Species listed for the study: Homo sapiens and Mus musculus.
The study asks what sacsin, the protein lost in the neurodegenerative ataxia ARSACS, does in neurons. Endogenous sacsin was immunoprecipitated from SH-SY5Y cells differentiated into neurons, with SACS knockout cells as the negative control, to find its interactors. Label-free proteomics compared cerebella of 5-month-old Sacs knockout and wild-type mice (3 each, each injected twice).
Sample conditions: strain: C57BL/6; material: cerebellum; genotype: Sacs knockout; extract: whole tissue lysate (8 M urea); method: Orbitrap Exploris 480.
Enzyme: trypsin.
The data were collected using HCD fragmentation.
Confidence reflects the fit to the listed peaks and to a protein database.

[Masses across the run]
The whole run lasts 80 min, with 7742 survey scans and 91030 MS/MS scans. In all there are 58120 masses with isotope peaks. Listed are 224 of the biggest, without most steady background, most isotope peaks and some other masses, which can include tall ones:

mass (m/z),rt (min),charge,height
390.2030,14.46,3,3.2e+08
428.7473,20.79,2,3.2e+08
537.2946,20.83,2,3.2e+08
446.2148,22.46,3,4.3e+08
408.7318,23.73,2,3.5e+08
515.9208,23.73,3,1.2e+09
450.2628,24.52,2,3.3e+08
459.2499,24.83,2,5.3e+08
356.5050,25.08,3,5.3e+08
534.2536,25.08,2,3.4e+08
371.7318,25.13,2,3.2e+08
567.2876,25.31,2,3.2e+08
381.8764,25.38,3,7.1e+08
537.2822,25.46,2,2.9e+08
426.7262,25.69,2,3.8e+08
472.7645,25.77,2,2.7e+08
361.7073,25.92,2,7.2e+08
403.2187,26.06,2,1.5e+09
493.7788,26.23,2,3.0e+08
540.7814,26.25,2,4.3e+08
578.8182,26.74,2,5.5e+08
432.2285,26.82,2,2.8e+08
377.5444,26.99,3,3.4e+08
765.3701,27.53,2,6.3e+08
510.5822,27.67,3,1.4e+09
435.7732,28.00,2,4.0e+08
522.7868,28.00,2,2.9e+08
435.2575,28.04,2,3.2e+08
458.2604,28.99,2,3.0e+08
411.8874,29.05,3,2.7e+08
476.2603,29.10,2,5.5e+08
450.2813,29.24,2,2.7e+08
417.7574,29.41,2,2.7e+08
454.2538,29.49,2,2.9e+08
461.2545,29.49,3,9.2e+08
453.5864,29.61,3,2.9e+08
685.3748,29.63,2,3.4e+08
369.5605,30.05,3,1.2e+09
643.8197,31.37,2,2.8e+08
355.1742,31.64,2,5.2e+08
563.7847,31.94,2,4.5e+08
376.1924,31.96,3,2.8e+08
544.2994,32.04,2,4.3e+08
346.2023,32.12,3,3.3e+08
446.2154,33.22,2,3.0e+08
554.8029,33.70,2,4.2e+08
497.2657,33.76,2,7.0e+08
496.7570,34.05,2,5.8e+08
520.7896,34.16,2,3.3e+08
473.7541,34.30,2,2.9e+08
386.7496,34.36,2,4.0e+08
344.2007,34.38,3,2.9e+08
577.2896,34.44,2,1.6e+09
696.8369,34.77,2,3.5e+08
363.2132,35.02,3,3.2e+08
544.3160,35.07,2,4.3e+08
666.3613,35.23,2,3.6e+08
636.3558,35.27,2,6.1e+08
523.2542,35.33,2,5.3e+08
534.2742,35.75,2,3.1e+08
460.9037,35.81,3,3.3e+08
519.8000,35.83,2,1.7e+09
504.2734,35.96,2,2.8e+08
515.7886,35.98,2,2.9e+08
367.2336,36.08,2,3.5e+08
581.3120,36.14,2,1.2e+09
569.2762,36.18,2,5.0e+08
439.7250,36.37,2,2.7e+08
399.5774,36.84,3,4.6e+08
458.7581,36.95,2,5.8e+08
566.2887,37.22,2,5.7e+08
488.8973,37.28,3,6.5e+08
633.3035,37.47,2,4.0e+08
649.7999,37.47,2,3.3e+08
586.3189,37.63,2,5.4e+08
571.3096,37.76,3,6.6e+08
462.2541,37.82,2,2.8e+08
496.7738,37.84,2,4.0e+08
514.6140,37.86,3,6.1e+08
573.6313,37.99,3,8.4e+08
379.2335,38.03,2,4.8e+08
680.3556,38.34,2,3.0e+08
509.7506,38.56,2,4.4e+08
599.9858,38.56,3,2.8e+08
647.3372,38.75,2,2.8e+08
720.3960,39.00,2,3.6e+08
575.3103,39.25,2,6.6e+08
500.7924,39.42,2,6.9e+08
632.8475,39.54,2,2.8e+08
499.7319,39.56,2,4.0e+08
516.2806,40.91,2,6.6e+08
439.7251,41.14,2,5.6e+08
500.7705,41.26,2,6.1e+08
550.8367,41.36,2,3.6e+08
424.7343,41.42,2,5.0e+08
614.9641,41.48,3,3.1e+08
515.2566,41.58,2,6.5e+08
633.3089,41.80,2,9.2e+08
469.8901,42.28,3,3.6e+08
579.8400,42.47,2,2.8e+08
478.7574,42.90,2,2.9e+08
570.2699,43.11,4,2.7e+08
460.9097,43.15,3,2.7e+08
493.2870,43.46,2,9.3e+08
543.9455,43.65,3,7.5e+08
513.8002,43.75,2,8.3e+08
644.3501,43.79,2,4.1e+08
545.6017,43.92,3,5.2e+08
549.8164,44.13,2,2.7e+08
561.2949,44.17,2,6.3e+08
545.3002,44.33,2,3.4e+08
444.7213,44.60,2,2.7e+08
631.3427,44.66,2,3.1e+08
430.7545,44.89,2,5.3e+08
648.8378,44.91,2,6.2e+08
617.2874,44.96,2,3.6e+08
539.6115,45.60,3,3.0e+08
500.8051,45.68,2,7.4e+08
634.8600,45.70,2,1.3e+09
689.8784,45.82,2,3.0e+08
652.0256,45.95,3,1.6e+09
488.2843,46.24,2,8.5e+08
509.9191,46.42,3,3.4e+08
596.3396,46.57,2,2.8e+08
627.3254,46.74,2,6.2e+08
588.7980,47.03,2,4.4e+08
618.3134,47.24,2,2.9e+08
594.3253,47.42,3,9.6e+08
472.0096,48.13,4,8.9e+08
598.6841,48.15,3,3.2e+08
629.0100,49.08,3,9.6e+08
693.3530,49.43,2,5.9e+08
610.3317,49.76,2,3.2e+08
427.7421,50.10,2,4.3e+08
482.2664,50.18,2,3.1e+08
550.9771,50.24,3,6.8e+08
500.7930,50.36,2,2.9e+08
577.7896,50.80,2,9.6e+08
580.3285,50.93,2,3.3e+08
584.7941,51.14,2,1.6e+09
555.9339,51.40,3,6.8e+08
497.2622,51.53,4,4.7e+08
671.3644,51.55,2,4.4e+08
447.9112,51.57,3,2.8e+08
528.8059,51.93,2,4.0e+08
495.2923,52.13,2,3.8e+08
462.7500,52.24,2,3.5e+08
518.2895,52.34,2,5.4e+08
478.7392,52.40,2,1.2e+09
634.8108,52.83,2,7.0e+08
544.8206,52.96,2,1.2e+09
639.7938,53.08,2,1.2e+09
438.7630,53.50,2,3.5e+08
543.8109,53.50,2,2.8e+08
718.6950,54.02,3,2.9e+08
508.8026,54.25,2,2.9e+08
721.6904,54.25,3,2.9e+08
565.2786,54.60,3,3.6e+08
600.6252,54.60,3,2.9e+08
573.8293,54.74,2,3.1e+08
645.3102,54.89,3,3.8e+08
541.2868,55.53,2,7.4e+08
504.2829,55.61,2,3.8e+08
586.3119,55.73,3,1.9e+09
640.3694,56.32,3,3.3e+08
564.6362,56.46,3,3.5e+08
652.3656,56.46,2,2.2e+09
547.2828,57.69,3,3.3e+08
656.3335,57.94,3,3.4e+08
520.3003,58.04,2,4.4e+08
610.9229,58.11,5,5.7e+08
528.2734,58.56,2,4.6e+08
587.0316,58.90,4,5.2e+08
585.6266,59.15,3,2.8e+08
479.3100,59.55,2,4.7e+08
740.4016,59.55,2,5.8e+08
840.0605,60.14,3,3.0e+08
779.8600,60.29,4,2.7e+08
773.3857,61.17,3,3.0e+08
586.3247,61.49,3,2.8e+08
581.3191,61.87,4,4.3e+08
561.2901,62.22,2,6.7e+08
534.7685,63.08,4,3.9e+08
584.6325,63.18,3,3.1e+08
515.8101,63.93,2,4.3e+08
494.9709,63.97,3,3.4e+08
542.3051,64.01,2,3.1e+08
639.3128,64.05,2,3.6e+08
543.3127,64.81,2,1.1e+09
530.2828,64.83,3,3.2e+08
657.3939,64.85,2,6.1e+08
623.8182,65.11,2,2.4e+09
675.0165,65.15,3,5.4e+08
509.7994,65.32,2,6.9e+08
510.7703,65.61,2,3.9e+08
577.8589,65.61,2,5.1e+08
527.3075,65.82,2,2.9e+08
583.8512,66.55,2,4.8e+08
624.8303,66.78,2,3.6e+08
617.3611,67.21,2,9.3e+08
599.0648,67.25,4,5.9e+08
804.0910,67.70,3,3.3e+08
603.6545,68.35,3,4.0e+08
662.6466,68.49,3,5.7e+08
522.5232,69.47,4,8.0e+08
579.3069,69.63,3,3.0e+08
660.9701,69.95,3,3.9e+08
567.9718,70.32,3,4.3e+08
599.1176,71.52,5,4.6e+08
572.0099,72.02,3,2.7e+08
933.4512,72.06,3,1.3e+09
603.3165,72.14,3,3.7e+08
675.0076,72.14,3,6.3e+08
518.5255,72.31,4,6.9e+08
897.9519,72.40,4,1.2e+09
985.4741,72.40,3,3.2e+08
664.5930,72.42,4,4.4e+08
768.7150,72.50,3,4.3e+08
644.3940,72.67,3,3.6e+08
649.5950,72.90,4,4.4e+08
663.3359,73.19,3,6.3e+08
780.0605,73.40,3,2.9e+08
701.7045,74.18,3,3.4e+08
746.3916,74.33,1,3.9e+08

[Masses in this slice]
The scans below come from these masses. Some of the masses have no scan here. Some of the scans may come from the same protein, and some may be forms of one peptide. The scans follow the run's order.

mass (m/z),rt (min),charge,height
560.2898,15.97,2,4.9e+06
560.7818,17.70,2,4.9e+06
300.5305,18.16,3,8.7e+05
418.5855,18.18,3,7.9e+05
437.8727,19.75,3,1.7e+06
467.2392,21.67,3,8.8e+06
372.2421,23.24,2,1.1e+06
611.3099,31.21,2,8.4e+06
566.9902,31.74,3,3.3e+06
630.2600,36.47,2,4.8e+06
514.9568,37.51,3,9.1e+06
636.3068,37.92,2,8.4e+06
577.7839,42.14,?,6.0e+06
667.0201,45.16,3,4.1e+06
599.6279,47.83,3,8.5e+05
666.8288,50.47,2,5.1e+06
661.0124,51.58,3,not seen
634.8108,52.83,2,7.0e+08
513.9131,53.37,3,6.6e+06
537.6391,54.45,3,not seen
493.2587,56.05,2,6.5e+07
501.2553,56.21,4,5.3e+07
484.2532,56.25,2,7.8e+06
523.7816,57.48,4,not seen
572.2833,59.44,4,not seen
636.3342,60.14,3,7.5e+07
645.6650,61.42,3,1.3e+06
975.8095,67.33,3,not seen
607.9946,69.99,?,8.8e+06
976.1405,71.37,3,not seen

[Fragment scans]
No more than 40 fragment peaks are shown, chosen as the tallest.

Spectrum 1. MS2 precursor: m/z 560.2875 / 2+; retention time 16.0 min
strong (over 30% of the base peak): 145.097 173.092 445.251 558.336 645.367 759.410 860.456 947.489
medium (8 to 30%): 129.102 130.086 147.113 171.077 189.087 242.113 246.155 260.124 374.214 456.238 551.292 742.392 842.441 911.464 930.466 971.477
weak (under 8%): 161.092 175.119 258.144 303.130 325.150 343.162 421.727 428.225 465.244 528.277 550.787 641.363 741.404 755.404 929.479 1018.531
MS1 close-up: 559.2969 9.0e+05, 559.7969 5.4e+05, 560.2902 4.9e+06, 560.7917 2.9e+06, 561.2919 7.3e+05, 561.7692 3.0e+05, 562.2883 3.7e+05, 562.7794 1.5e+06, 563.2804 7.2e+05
Possible identities: {"TASTNSIAQAR": "90%"}
Source protein: Guanine nucleotide-binding protein G(I)/G(S)/G(O) subunit gamma-12 (Gng12, Q9DAS9)
Fragment matches:
145.097 a2
161.092 int(ST-CO)
171.077 int(ST-H2O)
173.092 b2
175.119 y1
189.087 int(ST)
242.113 b3-H2O
246.155 y2
260.124 b3
303.130 int(STN)
343.162 b4-H2O
374.214 y3
421.727 y8-H2O++
428.225 y4-NH3
445.251 y4
465.244 y9-H2O++
558.336 y5
645.367 y6
741.404 y7-H2O
759.410 y7
842.441 y8-H2O
860.456 y8
929.479 y9-H2O
930.466 y9-NH3
947.489 y9
1018.531 y10

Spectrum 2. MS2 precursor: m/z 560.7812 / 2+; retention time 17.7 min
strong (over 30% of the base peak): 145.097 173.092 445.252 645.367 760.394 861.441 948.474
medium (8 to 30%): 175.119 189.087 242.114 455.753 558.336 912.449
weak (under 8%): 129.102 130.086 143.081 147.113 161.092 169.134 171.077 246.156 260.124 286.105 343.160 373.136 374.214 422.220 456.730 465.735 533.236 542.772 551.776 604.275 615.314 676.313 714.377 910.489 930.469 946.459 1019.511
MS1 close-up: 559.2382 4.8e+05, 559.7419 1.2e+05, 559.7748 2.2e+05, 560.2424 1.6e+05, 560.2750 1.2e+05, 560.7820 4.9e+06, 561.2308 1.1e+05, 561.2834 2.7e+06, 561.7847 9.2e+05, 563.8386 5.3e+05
Against scan 1, this peptide measures about 0.99 Da heavier. Recurring here: scan 1's b2, b3, y1, y2, y3, y4, y5 and y6. Moved by the same mass: that scan's y7 to 760.394, y8 to 861.441, y9 to 948.474, y10 to 1019.511.
Possible identities: {"TASTN(+0.98)SIAQAR": "99%"}
Source protein: Guanine nucleotide-binding protein G(I)/G(S)/G(O) subunit gamma-12 (Gng12, Q9DAS9)
Fragment matches:
145.097 a2
161.092 int(ST-CO)
171.077 int(ST-H2O)
173.092 b2
175.119 y1
189.087 int(ST)
242.114 b3-H2O
246.156 y2
260.124 b3
343.160 b4-H2O
374.214 y3
422.220 y8-H2O++
445.252 y4
465.735 y9-H2O++
551.776 p-H2O++
558.336 y5
645.367 y6
676.313 b7
760.394 y7
861.441 y8
930.469 y9-H2O
948.474 y9
1019.511 y10

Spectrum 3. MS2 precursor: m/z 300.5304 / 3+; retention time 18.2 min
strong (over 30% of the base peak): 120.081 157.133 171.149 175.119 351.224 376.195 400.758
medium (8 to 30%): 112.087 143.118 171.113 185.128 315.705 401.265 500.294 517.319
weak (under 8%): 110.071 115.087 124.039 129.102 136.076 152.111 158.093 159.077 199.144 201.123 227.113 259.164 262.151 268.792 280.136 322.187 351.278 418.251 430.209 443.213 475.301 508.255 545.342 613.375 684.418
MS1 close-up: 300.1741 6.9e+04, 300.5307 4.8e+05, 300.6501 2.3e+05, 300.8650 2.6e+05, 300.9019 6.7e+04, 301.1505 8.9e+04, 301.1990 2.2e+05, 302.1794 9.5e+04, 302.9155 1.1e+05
Possible identities: {"VVAIVSRR": "99%"}
Source protein: Regulating synaptic membrane exocytosis protein 1 (Rims1, Q99NE5)
Fragment matches:
112.087 immonium R-NH3
143.118 int(VA-CO)
157.133 int(AI-CO)
158.093 y1-NH3
171.113 int(VA)
171.149 a2
175.119 y1
185.128 int(AI)
199.144 b2
259.164 y4++
315.705 y5++
351.224 y6++
400.758 y7++
418.251 y3
500.294 y4-NH3
517.319 y4
613.375 y5-NH3
684.418 y6-NH3

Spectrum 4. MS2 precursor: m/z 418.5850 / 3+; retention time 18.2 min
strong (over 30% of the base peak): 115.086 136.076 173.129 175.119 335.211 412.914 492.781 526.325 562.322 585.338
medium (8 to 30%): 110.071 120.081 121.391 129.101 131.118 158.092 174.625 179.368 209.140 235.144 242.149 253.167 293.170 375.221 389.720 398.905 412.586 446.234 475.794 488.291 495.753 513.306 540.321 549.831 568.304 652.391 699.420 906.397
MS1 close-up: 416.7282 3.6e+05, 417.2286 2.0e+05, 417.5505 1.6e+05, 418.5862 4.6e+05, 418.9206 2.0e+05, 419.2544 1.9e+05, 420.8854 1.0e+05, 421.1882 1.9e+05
Possible identities: {"IRSVGRPALER": "99%"}
Source protein: Dipeptidyl peptidase 3 (Dpp3, Q99KK7)
Fragment matches:
158.092 y1-NH3
175.119 y1
253.167 b2-NH3
293.170 y5++
335.211 b6++
375.221 b7-NH3++
412.586 p-H2O+++
412.914 p-NH3+++
475.794 b9++
488.291 y4
492.781 y9++
513.306 b5
540.321 b10++
562.322 y10-NH3++
568.304 y5-NH3
585.338 y5
652.391 b6-NH3

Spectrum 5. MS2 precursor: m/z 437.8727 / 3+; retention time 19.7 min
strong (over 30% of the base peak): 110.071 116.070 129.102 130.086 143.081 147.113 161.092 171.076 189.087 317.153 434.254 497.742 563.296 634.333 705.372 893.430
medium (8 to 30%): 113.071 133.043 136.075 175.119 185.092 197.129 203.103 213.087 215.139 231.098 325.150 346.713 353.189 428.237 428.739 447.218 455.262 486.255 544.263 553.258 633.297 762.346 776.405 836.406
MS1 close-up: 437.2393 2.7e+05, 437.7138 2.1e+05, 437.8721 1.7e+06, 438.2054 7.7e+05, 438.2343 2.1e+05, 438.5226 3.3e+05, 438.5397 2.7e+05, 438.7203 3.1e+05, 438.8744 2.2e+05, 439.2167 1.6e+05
Possible identities: {"STETGMAAEMRK": "99%"}
Source protein: Regulating synaptic membrane exocytosis protein 1 (Rims1, Q99NE5)
Fragment matches:
129.102 y1-H2O
130.086 y1-NH3
143.081 int(AA)
147.113 y1
161.092 a2
171.076 b2-H2O
189.087 b2
203.103 int(TE-CO)
213.087 int(TE-H2O)
231.098 int(TE)
353.189 y6++
434.254 y3
447.218 y8++
497.742 y9++
553.258 y10-H2O++
563.296 y4
634.333 y5
705.372 y6
836.406 y7
893.430 y8

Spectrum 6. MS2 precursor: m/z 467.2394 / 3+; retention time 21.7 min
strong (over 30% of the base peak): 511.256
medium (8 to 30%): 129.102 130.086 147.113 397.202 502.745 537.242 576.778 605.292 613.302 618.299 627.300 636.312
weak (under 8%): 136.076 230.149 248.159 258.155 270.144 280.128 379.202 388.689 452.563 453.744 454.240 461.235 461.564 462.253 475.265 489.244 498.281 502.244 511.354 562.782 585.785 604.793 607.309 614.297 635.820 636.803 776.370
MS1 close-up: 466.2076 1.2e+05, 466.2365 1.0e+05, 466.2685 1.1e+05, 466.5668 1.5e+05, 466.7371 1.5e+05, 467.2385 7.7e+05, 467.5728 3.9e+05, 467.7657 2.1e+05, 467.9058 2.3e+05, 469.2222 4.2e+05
Possible identities: {"RTTRYDIDMTK": "99%"}
Source protein: NADH dehydrogenase [ubiquinone] iron-sulfur protein 8, mitochondrial (Ndufs8, Q8K3J1)
Fragment matches:
129.102 y1-H2O
130.086 y1-NH3
136.076 immonium Y
147.113 y1
230.149 y2-H2O
248.159 y2
258.155 b2
379.202 y3
388.689 b6-NH3++
397.202 b6++
453.744 b7++
461.235 p-H2O+++
461.564 p-NH3+++
498.281 b4-NH3
502.244 b8-H2O++
502.745 b8-NH3++
511.256 b8++
562.782 y9-H2O++
576.778 b9++
607.309 y5
613.302 y10-H2O++
618.299 b10-H2O++
627.300 b10++
776.370 b6-NH3

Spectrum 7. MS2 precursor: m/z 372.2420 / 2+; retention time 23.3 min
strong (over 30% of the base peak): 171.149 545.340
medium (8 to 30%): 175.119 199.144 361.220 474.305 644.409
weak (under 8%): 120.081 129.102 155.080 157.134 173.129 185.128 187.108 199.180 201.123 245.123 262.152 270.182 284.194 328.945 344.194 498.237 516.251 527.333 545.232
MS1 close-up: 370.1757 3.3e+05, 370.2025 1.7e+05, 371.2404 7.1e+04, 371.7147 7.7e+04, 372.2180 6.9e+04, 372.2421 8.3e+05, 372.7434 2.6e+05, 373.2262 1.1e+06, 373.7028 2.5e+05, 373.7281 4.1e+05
Compared with scan 3, this peptide measures about 156.10 Da lighter. The peaks in common include scan 3's b2 and y1. Moved by the same mass: that scan's y3 to 262.152 (y2 here), y4 to 361.220 (y3 here).
Possible identities: {"VVAIVSR": "99%"}
Source protein: Regulating synaptic membrane exocytosis protein 1 (Rims1, Q99NE5)
Fragment matches:
157.134 int(AI-CO)
171.149 a2
175.119 y1
185.128 int(AI)
187.108 int(VS)
199.144 b2
245.123 y2-NH3
262.152 y2
270.182 b3
344.194 y3-NH3
361.220 y3
474.305 y4
527.333 y5-H2O
545.340 y5
644.409 y6

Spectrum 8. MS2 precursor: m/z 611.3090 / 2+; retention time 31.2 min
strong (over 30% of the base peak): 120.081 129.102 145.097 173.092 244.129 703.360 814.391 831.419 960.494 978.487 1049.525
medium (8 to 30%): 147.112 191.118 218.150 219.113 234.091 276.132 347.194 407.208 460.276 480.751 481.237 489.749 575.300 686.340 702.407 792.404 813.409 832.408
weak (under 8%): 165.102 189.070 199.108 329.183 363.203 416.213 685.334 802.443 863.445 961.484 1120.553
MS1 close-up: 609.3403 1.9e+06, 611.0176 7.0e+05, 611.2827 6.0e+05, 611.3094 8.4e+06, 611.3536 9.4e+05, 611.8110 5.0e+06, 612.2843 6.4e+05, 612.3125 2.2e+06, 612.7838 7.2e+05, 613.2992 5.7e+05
Possible identities: {"TAAFQQDLEAK": "99%"}
Source protein: Coiled-coil domain-containing protein 127 (Ccdc127, Q3TC33)
Fragment matches:
120.081 immonium F
129.102 y1-H2O
145.097 a2
147.112 y1
173.092 b2
191.118 int(AF-CO)
218.150 y2
219.113 int(AF)
244.129 b3
276.132 int(FQ)
329.183 y3-H2O
347.194 y3
407.208 y7-H2O++
416.213 y7++
460.276 y4
481.237 y8-NH3++
489.749 y8++
575.300 y5
686.340 y6-NH3
703.360 y6
813.409 y7-H2O
814.391 y7-NH3
831.419 y7
978.487 y8
1049.525 y9
1120.553 y10

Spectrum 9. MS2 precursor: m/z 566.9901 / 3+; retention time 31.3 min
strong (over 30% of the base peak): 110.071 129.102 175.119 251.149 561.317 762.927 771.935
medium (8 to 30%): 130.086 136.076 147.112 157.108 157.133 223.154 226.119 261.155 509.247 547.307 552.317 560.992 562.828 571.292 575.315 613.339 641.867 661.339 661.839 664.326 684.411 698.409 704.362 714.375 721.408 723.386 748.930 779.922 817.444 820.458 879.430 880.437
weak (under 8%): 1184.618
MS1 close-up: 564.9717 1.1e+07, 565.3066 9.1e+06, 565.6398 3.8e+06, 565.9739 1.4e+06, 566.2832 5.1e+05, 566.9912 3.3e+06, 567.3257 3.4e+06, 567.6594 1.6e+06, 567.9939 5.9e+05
Possible identities: {"RTVQQLRLEASIER": "99%"}
Source protein: Guanine nucleotide-binding protein G(I)/G(S)/G(O) subunit gamma-12 (Gng12, Q9DAS9)
Fragment matches:
157.108 y1-H2O
175.119 y1
560.992 p-H2O+++
561.317 p-NH3+++
562.828 b9++
575.315 y5
613.339 b5
641.867 b11++
698.409 b12++
704.362 y6
721.408 y12++
762.927 b13++
771.935 y13++
817.444 y7

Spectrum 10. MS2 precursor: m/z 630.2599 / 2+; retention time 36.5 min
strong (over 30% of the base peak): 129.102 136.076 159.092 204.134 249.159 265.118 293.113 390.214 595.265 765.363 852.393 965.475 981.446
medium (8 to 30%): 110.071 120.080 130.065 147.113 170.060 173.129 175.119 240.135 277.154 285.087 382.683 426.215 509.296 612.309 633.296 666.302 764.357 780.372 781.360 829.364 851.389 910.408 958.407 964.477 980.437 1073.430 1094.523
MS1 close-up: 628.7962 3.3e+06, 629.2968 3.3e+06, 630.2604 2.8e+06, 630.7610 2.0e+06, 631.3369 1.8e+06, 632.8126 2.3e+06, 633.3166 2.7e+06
Possible identities: {"WDEYAPC(+57.02)YR": "99%"}
Source protein: Centriole, cilia and spindle-associated protein (Ccsap, Q8QZT2)
Fragment matches:
136.076 immonium Y
159.092 immonium W
175.119 y1
595.265 y4
666.302 y5
829.364 y6
958.407 y7
1073.430 y8

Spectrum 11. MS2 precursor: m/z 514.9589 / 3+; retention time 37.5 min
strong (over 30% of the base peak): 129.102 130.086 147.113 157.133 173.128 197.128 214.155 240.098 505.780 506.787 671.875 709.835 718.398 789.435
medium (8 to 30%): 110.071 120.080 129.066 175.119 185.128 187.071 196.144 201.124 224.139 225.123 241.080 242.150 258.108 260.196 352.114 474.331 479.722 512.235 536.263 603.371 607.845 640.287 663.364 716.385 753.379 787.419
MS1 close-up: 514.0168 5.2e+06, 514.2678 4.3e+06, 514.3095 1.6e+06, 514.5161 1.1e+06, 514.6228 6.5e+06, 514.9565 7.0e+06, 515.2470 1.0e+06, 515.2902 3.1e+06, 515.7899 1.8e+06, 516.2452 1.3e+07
Possible identities: {"TVRGSLERQAGQIK": "50%", "TVQQLRLEASIER": "10%"}
The fragments do not clearly separate these candidates.
Fragment matches (best match):
129.102 y1-H2O
130.086 y1-NH3
147.113 y1
173.128 a2
201.124 b2
260.196 y2
505.780 b9-NH3++
663.364 y12-NH3++
671.875 y12++
Further peaks fit a co-eluting peptide: QLADETLLK/2 at m/z 515.79, with b2 242.150, y4 474.331, y5 603.371, y6 718.398, y7 789.435

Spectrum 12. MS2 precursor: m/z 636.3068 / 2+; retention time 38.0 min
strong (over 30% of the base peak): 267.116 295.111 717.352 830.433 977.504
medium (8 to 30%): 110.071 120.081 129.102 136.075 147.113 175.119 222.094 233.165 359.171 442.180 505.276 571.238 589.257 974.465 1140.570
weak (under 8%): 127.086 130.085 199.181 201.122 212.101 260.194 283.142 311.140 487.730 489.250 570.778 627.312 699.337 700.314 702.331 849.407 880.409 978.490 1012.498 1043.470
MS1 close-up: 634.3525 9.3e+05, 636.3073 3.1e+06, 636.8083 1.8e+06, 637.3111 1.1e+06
Possible identities: {"MYFLPDRSDK": "99%"}
Source protein: Regulating synaptic membrane exocytosis protein 1 (Rims1, Q99NE5)
Fragment matches:
120.081 immonium F
129.102 y1-H2O
130.085 y1-NH3
136.075 immonium Y
147.113 y1
267.116 a2
283.142 int(YF-CO)
295.111 b2
311.140 int(YF)
442.180 b3
489.250 y8++
505.276 y4
699.337 y6-H2O
717.352 y6
830.433 y7
977.504 y8
1140.570 y9

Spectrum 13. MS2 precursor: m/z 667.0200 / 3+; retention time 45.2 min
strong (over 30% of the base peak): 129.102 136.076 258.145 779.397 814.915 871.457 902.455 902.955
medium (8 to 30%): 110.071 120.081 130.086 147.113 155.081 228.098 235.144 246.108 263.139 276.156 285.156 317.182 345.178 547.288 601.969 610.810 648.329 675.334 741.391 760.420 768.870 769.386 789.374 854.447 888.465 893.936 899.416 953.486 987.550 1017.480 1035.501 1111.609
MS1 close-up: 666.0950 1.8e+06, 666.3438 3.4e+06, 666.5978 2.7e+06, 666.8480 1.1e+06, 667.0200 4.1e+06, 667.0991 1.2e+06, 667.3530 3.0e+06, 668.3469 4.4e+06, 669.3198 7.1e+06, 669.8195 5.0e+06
Possible identities: {"SGLLAGDRLVEVNGENVEK": "99%"}
Source protein: Na(+)/H(+) exchange regulatory cofactor NHE-RF1 (Nherf1, P70441)
Fragment matches:
129.102 y1-H2O
130.086 y1-NH3
147.113 y1
258.145 b3
276.156 y2
675.334 y6
779.397 y14++
789.374 y7
814.915 y15++
871.457 y16++
1017.480 y9
1111.609 b11

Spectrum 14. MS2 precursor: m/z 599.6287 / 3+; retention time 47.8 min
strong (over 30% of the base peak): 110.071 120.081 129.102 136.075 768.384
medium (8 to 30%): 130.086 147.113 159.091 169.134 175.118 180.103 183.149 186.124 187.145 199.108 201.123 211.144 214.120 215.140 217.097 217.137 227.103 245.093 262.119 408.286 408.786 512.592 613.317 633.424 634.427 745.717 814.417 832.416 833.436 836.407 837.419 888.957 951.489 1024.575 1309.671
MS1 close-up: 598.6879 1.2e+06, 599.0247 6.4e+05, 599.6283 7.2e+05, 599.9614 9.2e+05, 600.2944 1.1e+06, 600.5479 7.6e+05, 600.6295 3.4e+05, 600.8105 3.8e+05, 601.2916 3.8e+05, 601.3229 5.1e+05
Possible identities: {"FNPETDFLTGKDGK(+100.02)K": "20%", "FNPETDFLTGK(+100.02)DGKK": "15%"}
The site of the modification is ambiguous.
Source protein: Aconitate hydratase, mitochondrial (Aco2, Q99KI0), if the peptide is right
Fragment matches (best match):
120.081 immonium F
129.102 y1-H2O
130.086 y1-NH3
147.113 y1
245.093 b2-NH3
262.119 b2
512.592 y13+++
768.384 y13++
833.436 y7
1309.671 y11

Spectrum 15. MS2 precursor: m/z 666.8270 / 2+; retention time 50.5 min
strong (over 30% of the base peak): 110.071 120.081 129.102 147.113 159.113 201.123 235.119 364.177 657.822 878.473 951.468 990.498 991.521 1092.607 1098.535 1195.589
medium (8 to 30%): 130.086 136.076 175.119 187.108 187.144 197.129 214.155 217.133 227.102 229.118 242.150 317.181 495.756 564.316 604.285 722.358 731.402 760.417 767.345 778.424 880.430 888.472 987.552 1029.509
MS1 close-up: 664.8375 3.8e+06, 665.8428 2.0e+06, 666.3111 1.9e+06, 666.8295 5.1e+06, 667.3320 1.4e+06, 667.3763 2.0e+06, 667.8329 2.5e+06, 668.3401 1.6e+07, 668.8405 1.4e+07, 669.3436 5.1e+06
Possible identities: {"HPFALYGWGER": "99%"}
Source protein: Centriole, cilia and spindle-associated protein (Ccsap, Q8QZT2)
Fragment matches:
110.071 immonium H
120.081 immonium F
136.076 immonium Y
175.119 y1
235.119 b2
364.177 b3-H2O
604.285 y5
657.822 p-H2O++
767.345 y6
880.430 y7
951.468 y8
1098.535 y9
1195.589 y10

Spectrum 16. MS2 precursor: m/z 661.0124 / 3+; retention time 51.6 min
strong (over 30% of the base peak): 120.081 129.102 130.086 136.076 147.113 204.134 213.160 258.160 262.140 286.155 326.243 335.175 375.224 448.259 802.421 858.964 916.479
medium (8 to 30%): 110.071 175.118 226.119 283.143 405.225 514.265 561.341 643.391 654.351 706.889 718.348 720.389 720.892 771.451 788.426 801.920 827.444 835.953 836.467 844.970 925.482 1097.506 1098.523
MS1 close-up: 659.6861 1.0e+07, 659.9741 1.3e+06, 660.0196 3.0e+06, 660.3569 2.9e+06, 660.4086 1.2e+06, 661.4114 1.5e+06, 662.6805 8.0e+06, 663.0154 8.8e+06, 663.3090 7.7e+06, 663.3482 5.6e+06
Possible identities: {"FYQRFPEEIQQQIVR": "90%"}
Source protein: AP-3 complex subunit sigma-2 (Ap3s2, Q8BSZ2)
Fragment matches:
120.081 immonium F
136.076 immonium Y
175.118 y1
283.143 a2
643.391 y5
771.451 y6
827.444 y13-NH3++
835.953 y13++
1097.506 b8

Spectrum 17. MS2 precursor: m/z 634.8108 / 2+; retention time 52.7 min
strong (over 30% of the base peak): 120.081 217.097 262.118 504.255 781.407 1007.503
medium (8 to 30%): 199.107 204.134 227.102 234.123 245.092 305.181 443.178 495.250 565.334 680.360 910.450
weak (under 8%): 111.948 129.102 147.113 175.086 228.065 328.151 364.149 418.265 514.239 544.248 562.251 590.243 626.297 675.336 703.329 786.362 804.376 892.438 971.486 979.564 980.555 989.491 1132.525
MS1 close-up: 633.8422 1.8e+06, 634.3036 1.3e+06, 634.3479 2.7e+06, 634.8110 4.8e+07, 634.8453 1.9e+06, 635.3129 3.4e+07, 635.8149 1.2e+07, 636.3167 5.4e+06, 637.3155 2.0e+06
Possible identities: {"FNPETDFLTGK": "99%"}
Source protein: Aconitate hydratase, mitochondrial (Aco2, Q99KI0)
Fragment matches:
120.081 immonium F
129.102 y1-H2O
147.113 y1
199.107 int(PE-CO)
204.134 y2
227.102 int(PE)
234.123 a2
245.092 b2-NH3
262.118 b2
305.181 y3
328.151 int(PET)
364.149 int(TDF)
418.265 y4
443.178 int(PETD)
495.250 y9-H2O++
504.255 y9++
565.334 y5
590.243 int(PETDF)
626.297 p-NH3++
680.360 y6
703.329 int(PETDFL)
781.407 y7
892.438 y8-H2O
910.450 y8
989.491 y9-H2O
1007.503 y9

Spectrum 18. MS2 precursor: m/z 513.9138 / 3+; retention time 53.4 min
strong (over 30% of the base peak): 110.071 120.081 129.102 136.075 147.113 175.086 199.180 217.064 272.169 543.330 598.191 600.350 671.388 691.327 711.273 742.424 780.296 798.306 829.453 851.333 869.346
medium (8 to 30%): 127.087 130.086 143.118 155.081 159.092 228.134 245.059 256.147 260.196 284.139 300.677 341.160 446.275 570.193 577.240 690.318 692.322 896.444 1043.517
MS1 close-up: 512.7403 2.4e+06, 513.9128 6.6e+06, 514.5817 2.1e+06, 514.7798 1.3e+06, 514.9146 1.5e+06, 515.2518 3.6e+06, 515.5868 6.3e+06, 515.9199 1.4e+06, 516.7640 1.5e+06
Possible identities: {"C(+39.99)TTDHISAAGPWLK": "75%"}
Source protein: Aconitate hydratase, mitochondrial (Aco2, Q99KI0), if the peptide is right
Fragment matches:
110.071 immonium H
127.087 int(GP-CO)
129.102 y1-H2O
130.086 y1-NH3
147.113 y1
155.081 int(GP)
159.092 immonium W
217.064 a2
245.059 b2
256.147 int(PW-CO)
260.196 y2
272.169 y4++
284.139 int(PW)
300.677 y5++
341.160 int(GPW)
446.275 y3
543.330 y4
570.193 a5
598.191 b5
600.350 y5
671.388 y6
711.273 b6
742.424 y7
780.296 b7-H2O
798.306 b7
829.453 y8
851.333 b8-H2O
869.346 b8

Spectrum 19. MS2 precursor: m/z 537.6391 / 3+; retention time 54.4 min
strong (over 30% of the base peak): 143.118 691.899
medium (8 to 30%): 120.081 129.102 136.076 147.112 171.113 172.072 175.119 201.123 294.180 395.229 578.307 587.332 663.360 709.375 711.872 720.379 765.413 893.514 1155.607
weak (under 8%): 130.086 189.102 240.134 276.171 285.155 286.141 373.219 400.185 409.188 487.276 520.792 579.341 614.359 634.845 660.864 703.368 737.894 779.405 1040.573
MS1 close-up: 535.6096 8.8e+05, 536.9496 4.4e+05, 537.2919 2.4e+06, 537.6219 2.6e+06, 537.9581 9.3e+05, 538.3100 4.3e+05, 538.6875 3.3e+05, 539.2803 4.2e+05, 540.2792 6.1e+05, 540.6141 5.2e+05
Possible identities: {"DIPARVTLMQLPTR": "90%"}
Source protein: Eukaryotic translation initiation factor 3 subunit B (Eif3b, Q8JZQ9)
Fragment matches:
175.119 y1
201.123 a2
373.219 y3
614.359 y5
691.899 y12++

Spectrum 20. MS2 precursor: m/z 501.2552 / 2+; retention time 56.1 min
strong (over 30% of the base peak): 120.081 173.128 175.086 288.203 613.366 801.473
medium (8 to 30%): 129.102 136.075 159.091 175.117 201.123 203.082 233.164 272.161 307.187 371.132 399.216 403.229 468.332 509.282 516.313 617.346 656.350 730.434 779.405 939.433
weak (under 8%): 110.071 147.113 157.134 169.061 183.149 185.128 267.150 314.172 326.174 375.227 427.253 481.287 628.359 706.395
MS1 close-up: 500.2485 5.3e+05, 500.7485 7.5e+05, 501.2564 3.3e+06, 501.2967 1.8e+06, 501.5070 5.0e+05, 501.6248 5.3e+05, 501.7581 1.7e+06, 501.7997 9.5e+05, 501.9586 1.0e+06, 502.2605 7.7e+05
Possible identities: {"EGW(+15.99)PLDIR": "75%"}
Source protein: Aconitate hydratase, mitochondrial (Aco2, Q99KI0), if the peptide is right
Fragment matches:
159.091 immonium W
169.061 b2-H2O
175.117 y1
288.203 y2
307.187 y5++
371.132 b3-H2O
399.216 y6-H2O++
403.229 y3
516.313 y4
613.366 y5

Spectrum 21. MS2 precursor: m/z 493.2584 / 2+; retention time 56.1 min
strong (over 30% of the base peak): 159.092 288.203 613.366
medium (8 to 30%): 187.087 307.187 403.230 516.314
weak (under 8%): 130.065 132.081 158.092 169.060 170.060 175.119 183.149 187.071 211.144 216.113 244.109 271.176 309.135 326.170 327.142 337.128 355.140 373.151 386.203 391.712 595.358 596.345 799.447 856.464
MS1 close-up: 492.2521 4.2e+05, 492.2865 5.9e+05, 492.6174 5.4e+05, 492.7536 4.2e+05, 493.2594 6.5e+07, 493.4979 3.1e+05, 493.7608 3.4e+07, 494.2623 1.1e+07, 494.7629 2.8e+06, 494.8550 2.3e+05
Possible identities: {"EGWPLDIR": "99%"}
Source protein: Aconitate hydratase, mitochondrial (Aco2, Q99KI0)
Fragment matches:
158.092 y1-NH3
159.092 immonium W
169.060 b2-H2O
175.119 y1
183.149 int(PL-CO)
187.071 b2
211.144 int(PL)
216.113 int(GW-CO)
244.109 int(GW)
271.176 y2-NH3
288.203 y2
307.187 y5++
326.170 int(PLD)
355.140 b3-H2O
373.151 b3
386.203 y3-NH3
391.712 y6-NH3++
403.230 y3
516.314 y4
595.358 y5-H2O
596.345 y5-NH3
613.366 y5
799.447 y6
856.464 y7

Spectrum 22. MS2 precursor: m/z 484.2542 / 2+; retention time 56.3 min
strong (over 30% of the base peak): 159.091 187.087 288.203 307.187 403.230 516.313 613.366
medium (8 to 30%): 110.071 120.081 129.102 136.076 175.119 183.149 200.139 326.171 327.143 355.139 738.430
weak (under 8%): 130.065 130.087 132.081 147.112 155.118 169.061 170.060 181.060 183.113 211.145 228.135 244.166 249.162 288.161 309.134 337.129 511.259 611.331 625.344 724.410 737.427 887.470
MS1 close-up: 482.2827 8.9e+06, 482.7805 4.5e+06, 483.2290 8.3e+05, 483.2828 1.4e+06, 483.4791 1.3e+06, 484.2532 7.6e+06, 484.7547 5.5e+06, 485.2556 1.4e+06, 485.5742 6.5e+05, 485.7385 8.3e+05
Against scan 21, the neutral mass is about 18.01 Da lighter. Recurring here: scan 21's y1, y2, y3, y4, y5 and y5++. Moved by the same mass: scan 21's b2 to 169.061, b3 to 355.139.
Possible identities: {"(-18.01)-EGWPLDIR": "70%"}
Source protein: Aconitate hydratase, mitochondrial (Aco2, Q99KI0), if the peptide is right
Fragment matches:
159.091 immonium W
169.061 b2
175.119 y1
183.149 int(PL-CO)
211.145 int(PL)
288.203 y2
307.187 y5++
326.171 int(PLD)
327.143 a3
337.129 b3-H2O
355.139 b3
403.230 y3
516.313 y4
613.366 y5

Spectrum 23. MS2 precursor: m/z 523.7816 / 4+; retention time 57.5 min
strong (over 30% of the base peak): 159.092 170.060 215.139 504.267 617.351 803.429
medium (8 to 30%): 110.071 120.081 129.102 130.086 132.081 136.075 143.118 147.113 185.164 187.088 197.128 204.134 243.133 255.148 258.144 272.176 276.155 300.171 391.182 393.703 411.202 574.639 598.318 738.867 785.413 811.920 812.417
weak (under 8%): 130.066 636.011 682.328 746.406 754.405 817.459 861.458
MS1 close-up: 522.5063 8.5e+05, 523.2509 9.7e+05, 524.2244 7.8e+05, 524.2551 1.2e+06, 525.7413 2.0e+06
Possible identities: {"WLAVDHENVRPDMVLLGK": "90%"}
Source protein: Ornithine aminotransferase, mitochondrial (Oat, P29758)
Fragment matches:
110.071 immonium H
129.102 y1-H2O
130.086 y1-NH3
147.113 y1
159.092 immonium W
204.134 y2
272.176 a2
300.171 b2
574.639 y15+++
598.318 y16+++
636.011 y17+++
754.405 y13++
811.920 y14++
812.417 y14++ 13C
861.458 y15++

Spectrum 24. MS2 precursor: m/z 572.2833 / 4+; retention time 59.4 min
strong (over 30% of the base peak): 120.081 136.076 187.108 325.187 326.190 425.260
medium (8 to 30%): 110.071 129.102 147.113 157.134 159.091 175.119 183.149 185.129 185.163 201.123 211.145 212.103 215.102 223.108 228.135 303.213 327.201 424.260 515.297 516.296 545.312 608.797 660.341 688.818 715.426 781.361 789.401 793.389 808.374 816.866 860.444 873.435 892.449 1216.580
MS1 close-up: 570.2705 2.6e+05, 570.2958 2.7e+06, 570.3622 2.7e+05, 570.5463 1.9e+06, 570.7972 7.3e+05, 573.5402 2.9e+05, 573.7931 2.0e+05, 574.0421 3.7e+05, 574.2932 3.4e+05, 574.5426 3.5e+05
Possible identities: {"DVGGIVLANAC(+57.02)GPC(+57.02)IGQWDRK": "90%"}
Source protein: Aconitate hydratase, mitochondrial (Aco2, Q99KI0)
Fragment matches:
129.102 y1-H2O
147.113 y1
159.091 immonium W
187.108 a2
215.102 b2
228.135 int(GGI)
303.213 y2
327.201 int(VGGI)
608.797 y10++
688.818 y11++
781.361 y13++
789.401 y6
816.866 y14++
1216.580 y10

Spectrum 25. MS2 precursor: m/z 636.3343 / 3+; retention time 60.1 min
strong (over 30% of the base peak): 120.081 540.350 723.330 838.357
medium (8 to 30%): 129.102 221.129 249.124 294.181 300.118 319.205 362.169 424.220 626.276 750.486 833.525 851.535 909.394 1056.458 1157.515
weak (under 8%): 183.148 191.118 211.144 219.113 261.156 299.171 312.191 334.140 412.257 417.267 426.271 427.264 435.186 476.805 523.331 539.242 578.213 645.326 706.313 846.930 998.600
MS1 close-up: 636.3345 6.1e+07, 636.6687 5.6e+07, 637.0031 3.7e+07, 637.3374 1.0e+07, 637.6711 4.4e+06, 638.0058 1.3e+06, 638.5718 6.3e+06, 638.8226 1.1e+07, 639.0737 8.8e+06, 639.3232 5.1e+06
Possible identities: {"KQGLLPLTFADPSDYNK": "99%"}
Source protein: Aconitate hydratase, mitochondrial (Aco2, Q99KI0)
Fragment matches:
120.081 b2-H2O++
129.102 y1-H2O
183.148 int(LP-CO)
191.118 int(FA-CO)
211.144 int(LP)
219.113 int(FA)
221.129 int(TF-CO)
249.124 int(TF)
261.156 y2
294.181 int(PLT-H2O)
299.171 int(QGL)
300.118 int(DPS)
312.191 int(PLT)
319.205 b6++
334.140 int(FAD)
362.169 y6++
412.257 int(QGLL)
417.267 b8-H2O++
424.220 y3
426.271 b8++
427.264 b4
435.186 int(TFAD)
539.242 y4
540.350 b5
626.276 y5
645.326 int(PLTFAD)
723.330 y6
750.486 b7
833.525 b8-H2O
838.357 y7
851.535 b8
909.394 y8
998.600 b9
1056.458 y9
1157.515 y10

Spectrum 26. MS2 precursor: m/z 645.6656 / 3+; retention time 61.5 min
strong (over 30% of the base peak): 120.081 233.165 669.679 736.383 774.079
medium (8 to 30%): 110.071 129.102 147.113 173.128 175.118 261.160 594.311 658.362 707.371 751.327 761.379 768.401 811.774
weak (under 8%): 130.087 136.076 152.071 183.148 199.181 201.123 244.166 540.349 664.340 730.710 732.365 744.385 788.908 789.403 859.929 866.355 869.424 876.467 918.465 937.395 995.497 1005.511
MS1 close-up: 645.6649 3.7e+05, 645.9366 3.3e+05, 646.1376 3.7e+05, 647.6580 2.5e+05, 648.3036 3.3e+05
Possible identities: {"KQGLLPLTFADPS(+27.99)DYNK": "35%"}
Source protein: Aconitate hydratase, mitochondrial (Aco2, Q99KI0), if the peptide is right
Fragment matches:
120.081 b2-H2O++
129.102 y1-H2O
130.087 y1-NH3
136.076 immonium Y
147.113 y1
261.160 y2
540.349 b5
751.327 y6
866.355 y7
937.395 y8

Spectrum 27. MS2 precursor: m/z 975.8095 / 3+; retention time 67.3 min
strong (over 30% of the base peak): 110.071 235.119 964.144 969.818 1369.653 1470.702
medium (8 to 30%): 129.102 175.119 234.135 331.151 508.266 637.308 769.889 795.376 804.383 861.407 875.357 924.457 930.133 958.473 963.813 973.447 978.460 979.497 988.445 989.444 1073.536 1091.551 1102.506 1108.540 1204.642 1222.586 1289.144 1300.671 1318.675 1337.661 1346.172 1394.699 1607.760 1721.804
Possible identities: {"HPNGTQETILLNHTFNETQIEWFR": "99%"}
Source protein: Aconitate hydratase, mitochondrial (Aco2, Q99KI0)
Fragment matches:
110.071 immonium H
175.119 y1
235.119 b2
331.151 b3-H2O
508.266 y3
637.308 y4
769.889 b14-H2O++
795.376 y12-H2O++
804.383 y12++
861.407 y13++
930.133 y23+++
969.818 p-H2O+++
978.460 b9
979.497 y7
1073.536 b10-H2O
1091.551 b10
1108.540 y8
1204.642 b11
1222.586 y9
1289.144 y21++
1300.671 b12-H2O
1318.675 b12
1337.661 y22-NH3++
1346.172 y22++
1369.653 y10
1394.699 y23++
1470.702 y11
1607.760 y12
1721.804 y13

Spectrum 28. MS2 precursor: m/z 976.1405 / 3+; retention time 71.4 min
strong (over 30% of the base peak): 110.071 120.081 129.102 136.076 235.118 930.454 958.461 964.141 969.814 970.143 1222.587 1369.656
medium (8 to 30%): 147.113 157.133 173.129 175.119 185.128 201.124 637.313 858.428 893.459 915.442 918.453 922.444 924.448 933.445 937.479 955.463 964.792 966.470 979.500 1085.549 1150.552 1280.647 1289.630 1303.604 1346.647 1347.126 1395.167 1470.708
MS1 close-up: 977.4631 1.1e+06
Against scan 27, this peptide measures about 0.99 Da heavier. The peaks in common include that scan's b2, y1, y4, y7, y9, y10 and y11. Shifted by that mass, divided by the ion's charge: that scan's y21++ to 1289.630, y22++ to 1346.647, y23++ to 1395.167, y23+++ to 930.454.
Possible identities: {"HPNGTQETILLN(+0.98)HTFNETQIEWFR": "55%", "HPN(+0.98)GTQETILLNHTFNETQIEWFR": "25%", "HPNGTQ(+0.98)ETILLNHTFNETQIEWFR": "5%"}
The site of the modification is ambiguous.
Source protein: Aconitate hydratase, mitochondrial (Aco2, Q99KI0)
Fragment matches (best match):
110.071 immonium H
120.081 immonium F
175.119 y1
235.118 b2
637.313 y4
918.453 y14++
930.454 y23+++
966.470 y15-NH3++
970.143 p-H2O+++
979.500 y7
1222.587 y9
1280.647 y21-H2O++
1289.630 y21++
1346.647 y22++
1369.656 y10
1395.167 y23++
1470.708 y11

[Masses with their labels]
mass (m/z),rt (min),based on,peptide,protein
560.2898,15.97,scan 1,TASTNSIAQAR,Gng12
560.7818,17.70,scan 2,TASTN(+0.98)SIAQAR,Gng12
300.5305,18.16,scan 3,VVAIVSRR,Rims1
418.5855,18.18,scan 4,IRSVGRPALER,Dpp3
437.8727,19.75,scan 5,STETGMAAEMRK,Rims1
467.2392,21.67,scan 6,RTTRYDIDMTK,Ndufs8
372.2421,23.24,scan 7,VVAIVSR,Rims1
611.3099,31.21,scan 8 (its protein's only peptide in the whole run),TAAFQQDLEAK,Ccdc127 (rests on one peptide)
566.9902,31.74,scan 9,RTVQQLRLEASIER,Gng12
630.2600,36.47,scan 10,WDEYAPC(+57.02)YR,Ccsap
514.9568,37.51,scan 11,TVRGSLERQAGQIK (uncertain),-
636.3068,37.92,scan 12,MYFLPDRSDK,Rims1
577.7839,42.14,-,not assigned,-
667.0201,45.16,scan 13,SGLLAGDRLVEVNGENVEK,Nherf1
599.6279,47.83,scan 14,FNPETDFLTGKDGK(+100.02)K (only a guess),"Aco2, if the peptide is right"
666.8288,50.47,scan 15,HPFALYGWGER,Ccsap
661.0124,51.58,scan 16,FYQRFPEEIQQQIVR,Ap3s2
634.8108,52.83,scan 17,FNPETDFLTGK,Aco2
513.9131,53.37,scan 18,C(+39.99)TTDHISAAGPWLK (uncertain),"Aco2, if the peptide is right"
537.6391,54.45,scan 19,DIPARVTLMQLPTR,Eif3b
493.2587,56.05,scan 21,EGWPLDIR,Aco2
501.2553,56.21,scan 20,EGW(+15.99)PLDIR (uncertain),"Aco2, if the peptide is right"
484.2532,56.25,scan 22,(-18.01)-EGWPLDIR (uncertain),"Aco2, if the peptide is right"
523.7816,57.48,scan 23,WLAVDHENVRPDMVLLGK,Oat
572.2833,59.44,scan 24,DVGGIVLANAC(+57.02)GPC(+57.02)IGQWDRK,Aco2
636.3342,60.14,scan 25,KQGLLPLTFADPSDYNK,Aco2
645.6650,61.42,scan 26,KQGLLPLTFADPS(+27.99)DYNK (only a guess),"Aco2, if the peptide is right"
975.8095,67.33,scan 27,HPNGTQETILLNHTFNETQIEWFR,Aco2
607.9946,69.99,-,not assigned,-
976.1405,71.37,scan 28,HPNGTQETILLN(+0.98)HTFNETQIEWFR (site uncertain),Aco2

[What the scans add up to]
- Scans 1, 2 and 9: 2 peptides of Guanine nucleotide-binding protein G(I)/G(S)/G(O) subunit gamma-12 (Gng12, Q9DAS9). These scans cover residues 5-29 of its 72 residues.
- Scans 3, 5, 7 and 12: 4 peptides of Regulating synaptic membrane exocytosis protein 1 (Rims1, Q99NE5). These scans cover residues 619-628, 1209-1216 and 1240-1251 of its 1463 residues.
- Scans 10 and 15: 2 peptides of Centriole, cilia and spindle-associated protein (Ccsap, Q8QZT2). These scans cover residues 20-28 and 164-174 of its 252 residues.
- Scans 17, 21, 24, 25, 27 and 28: 5 peptides of Aconitate hydratase, mitochondrial (Aco2, Q99KI0). These scans cover residues 371-378, 438-458, 507-517, 701-717 and 744-767 of its 780 residues. Scans 14, 18, 20, 22 and 26 may belong here too.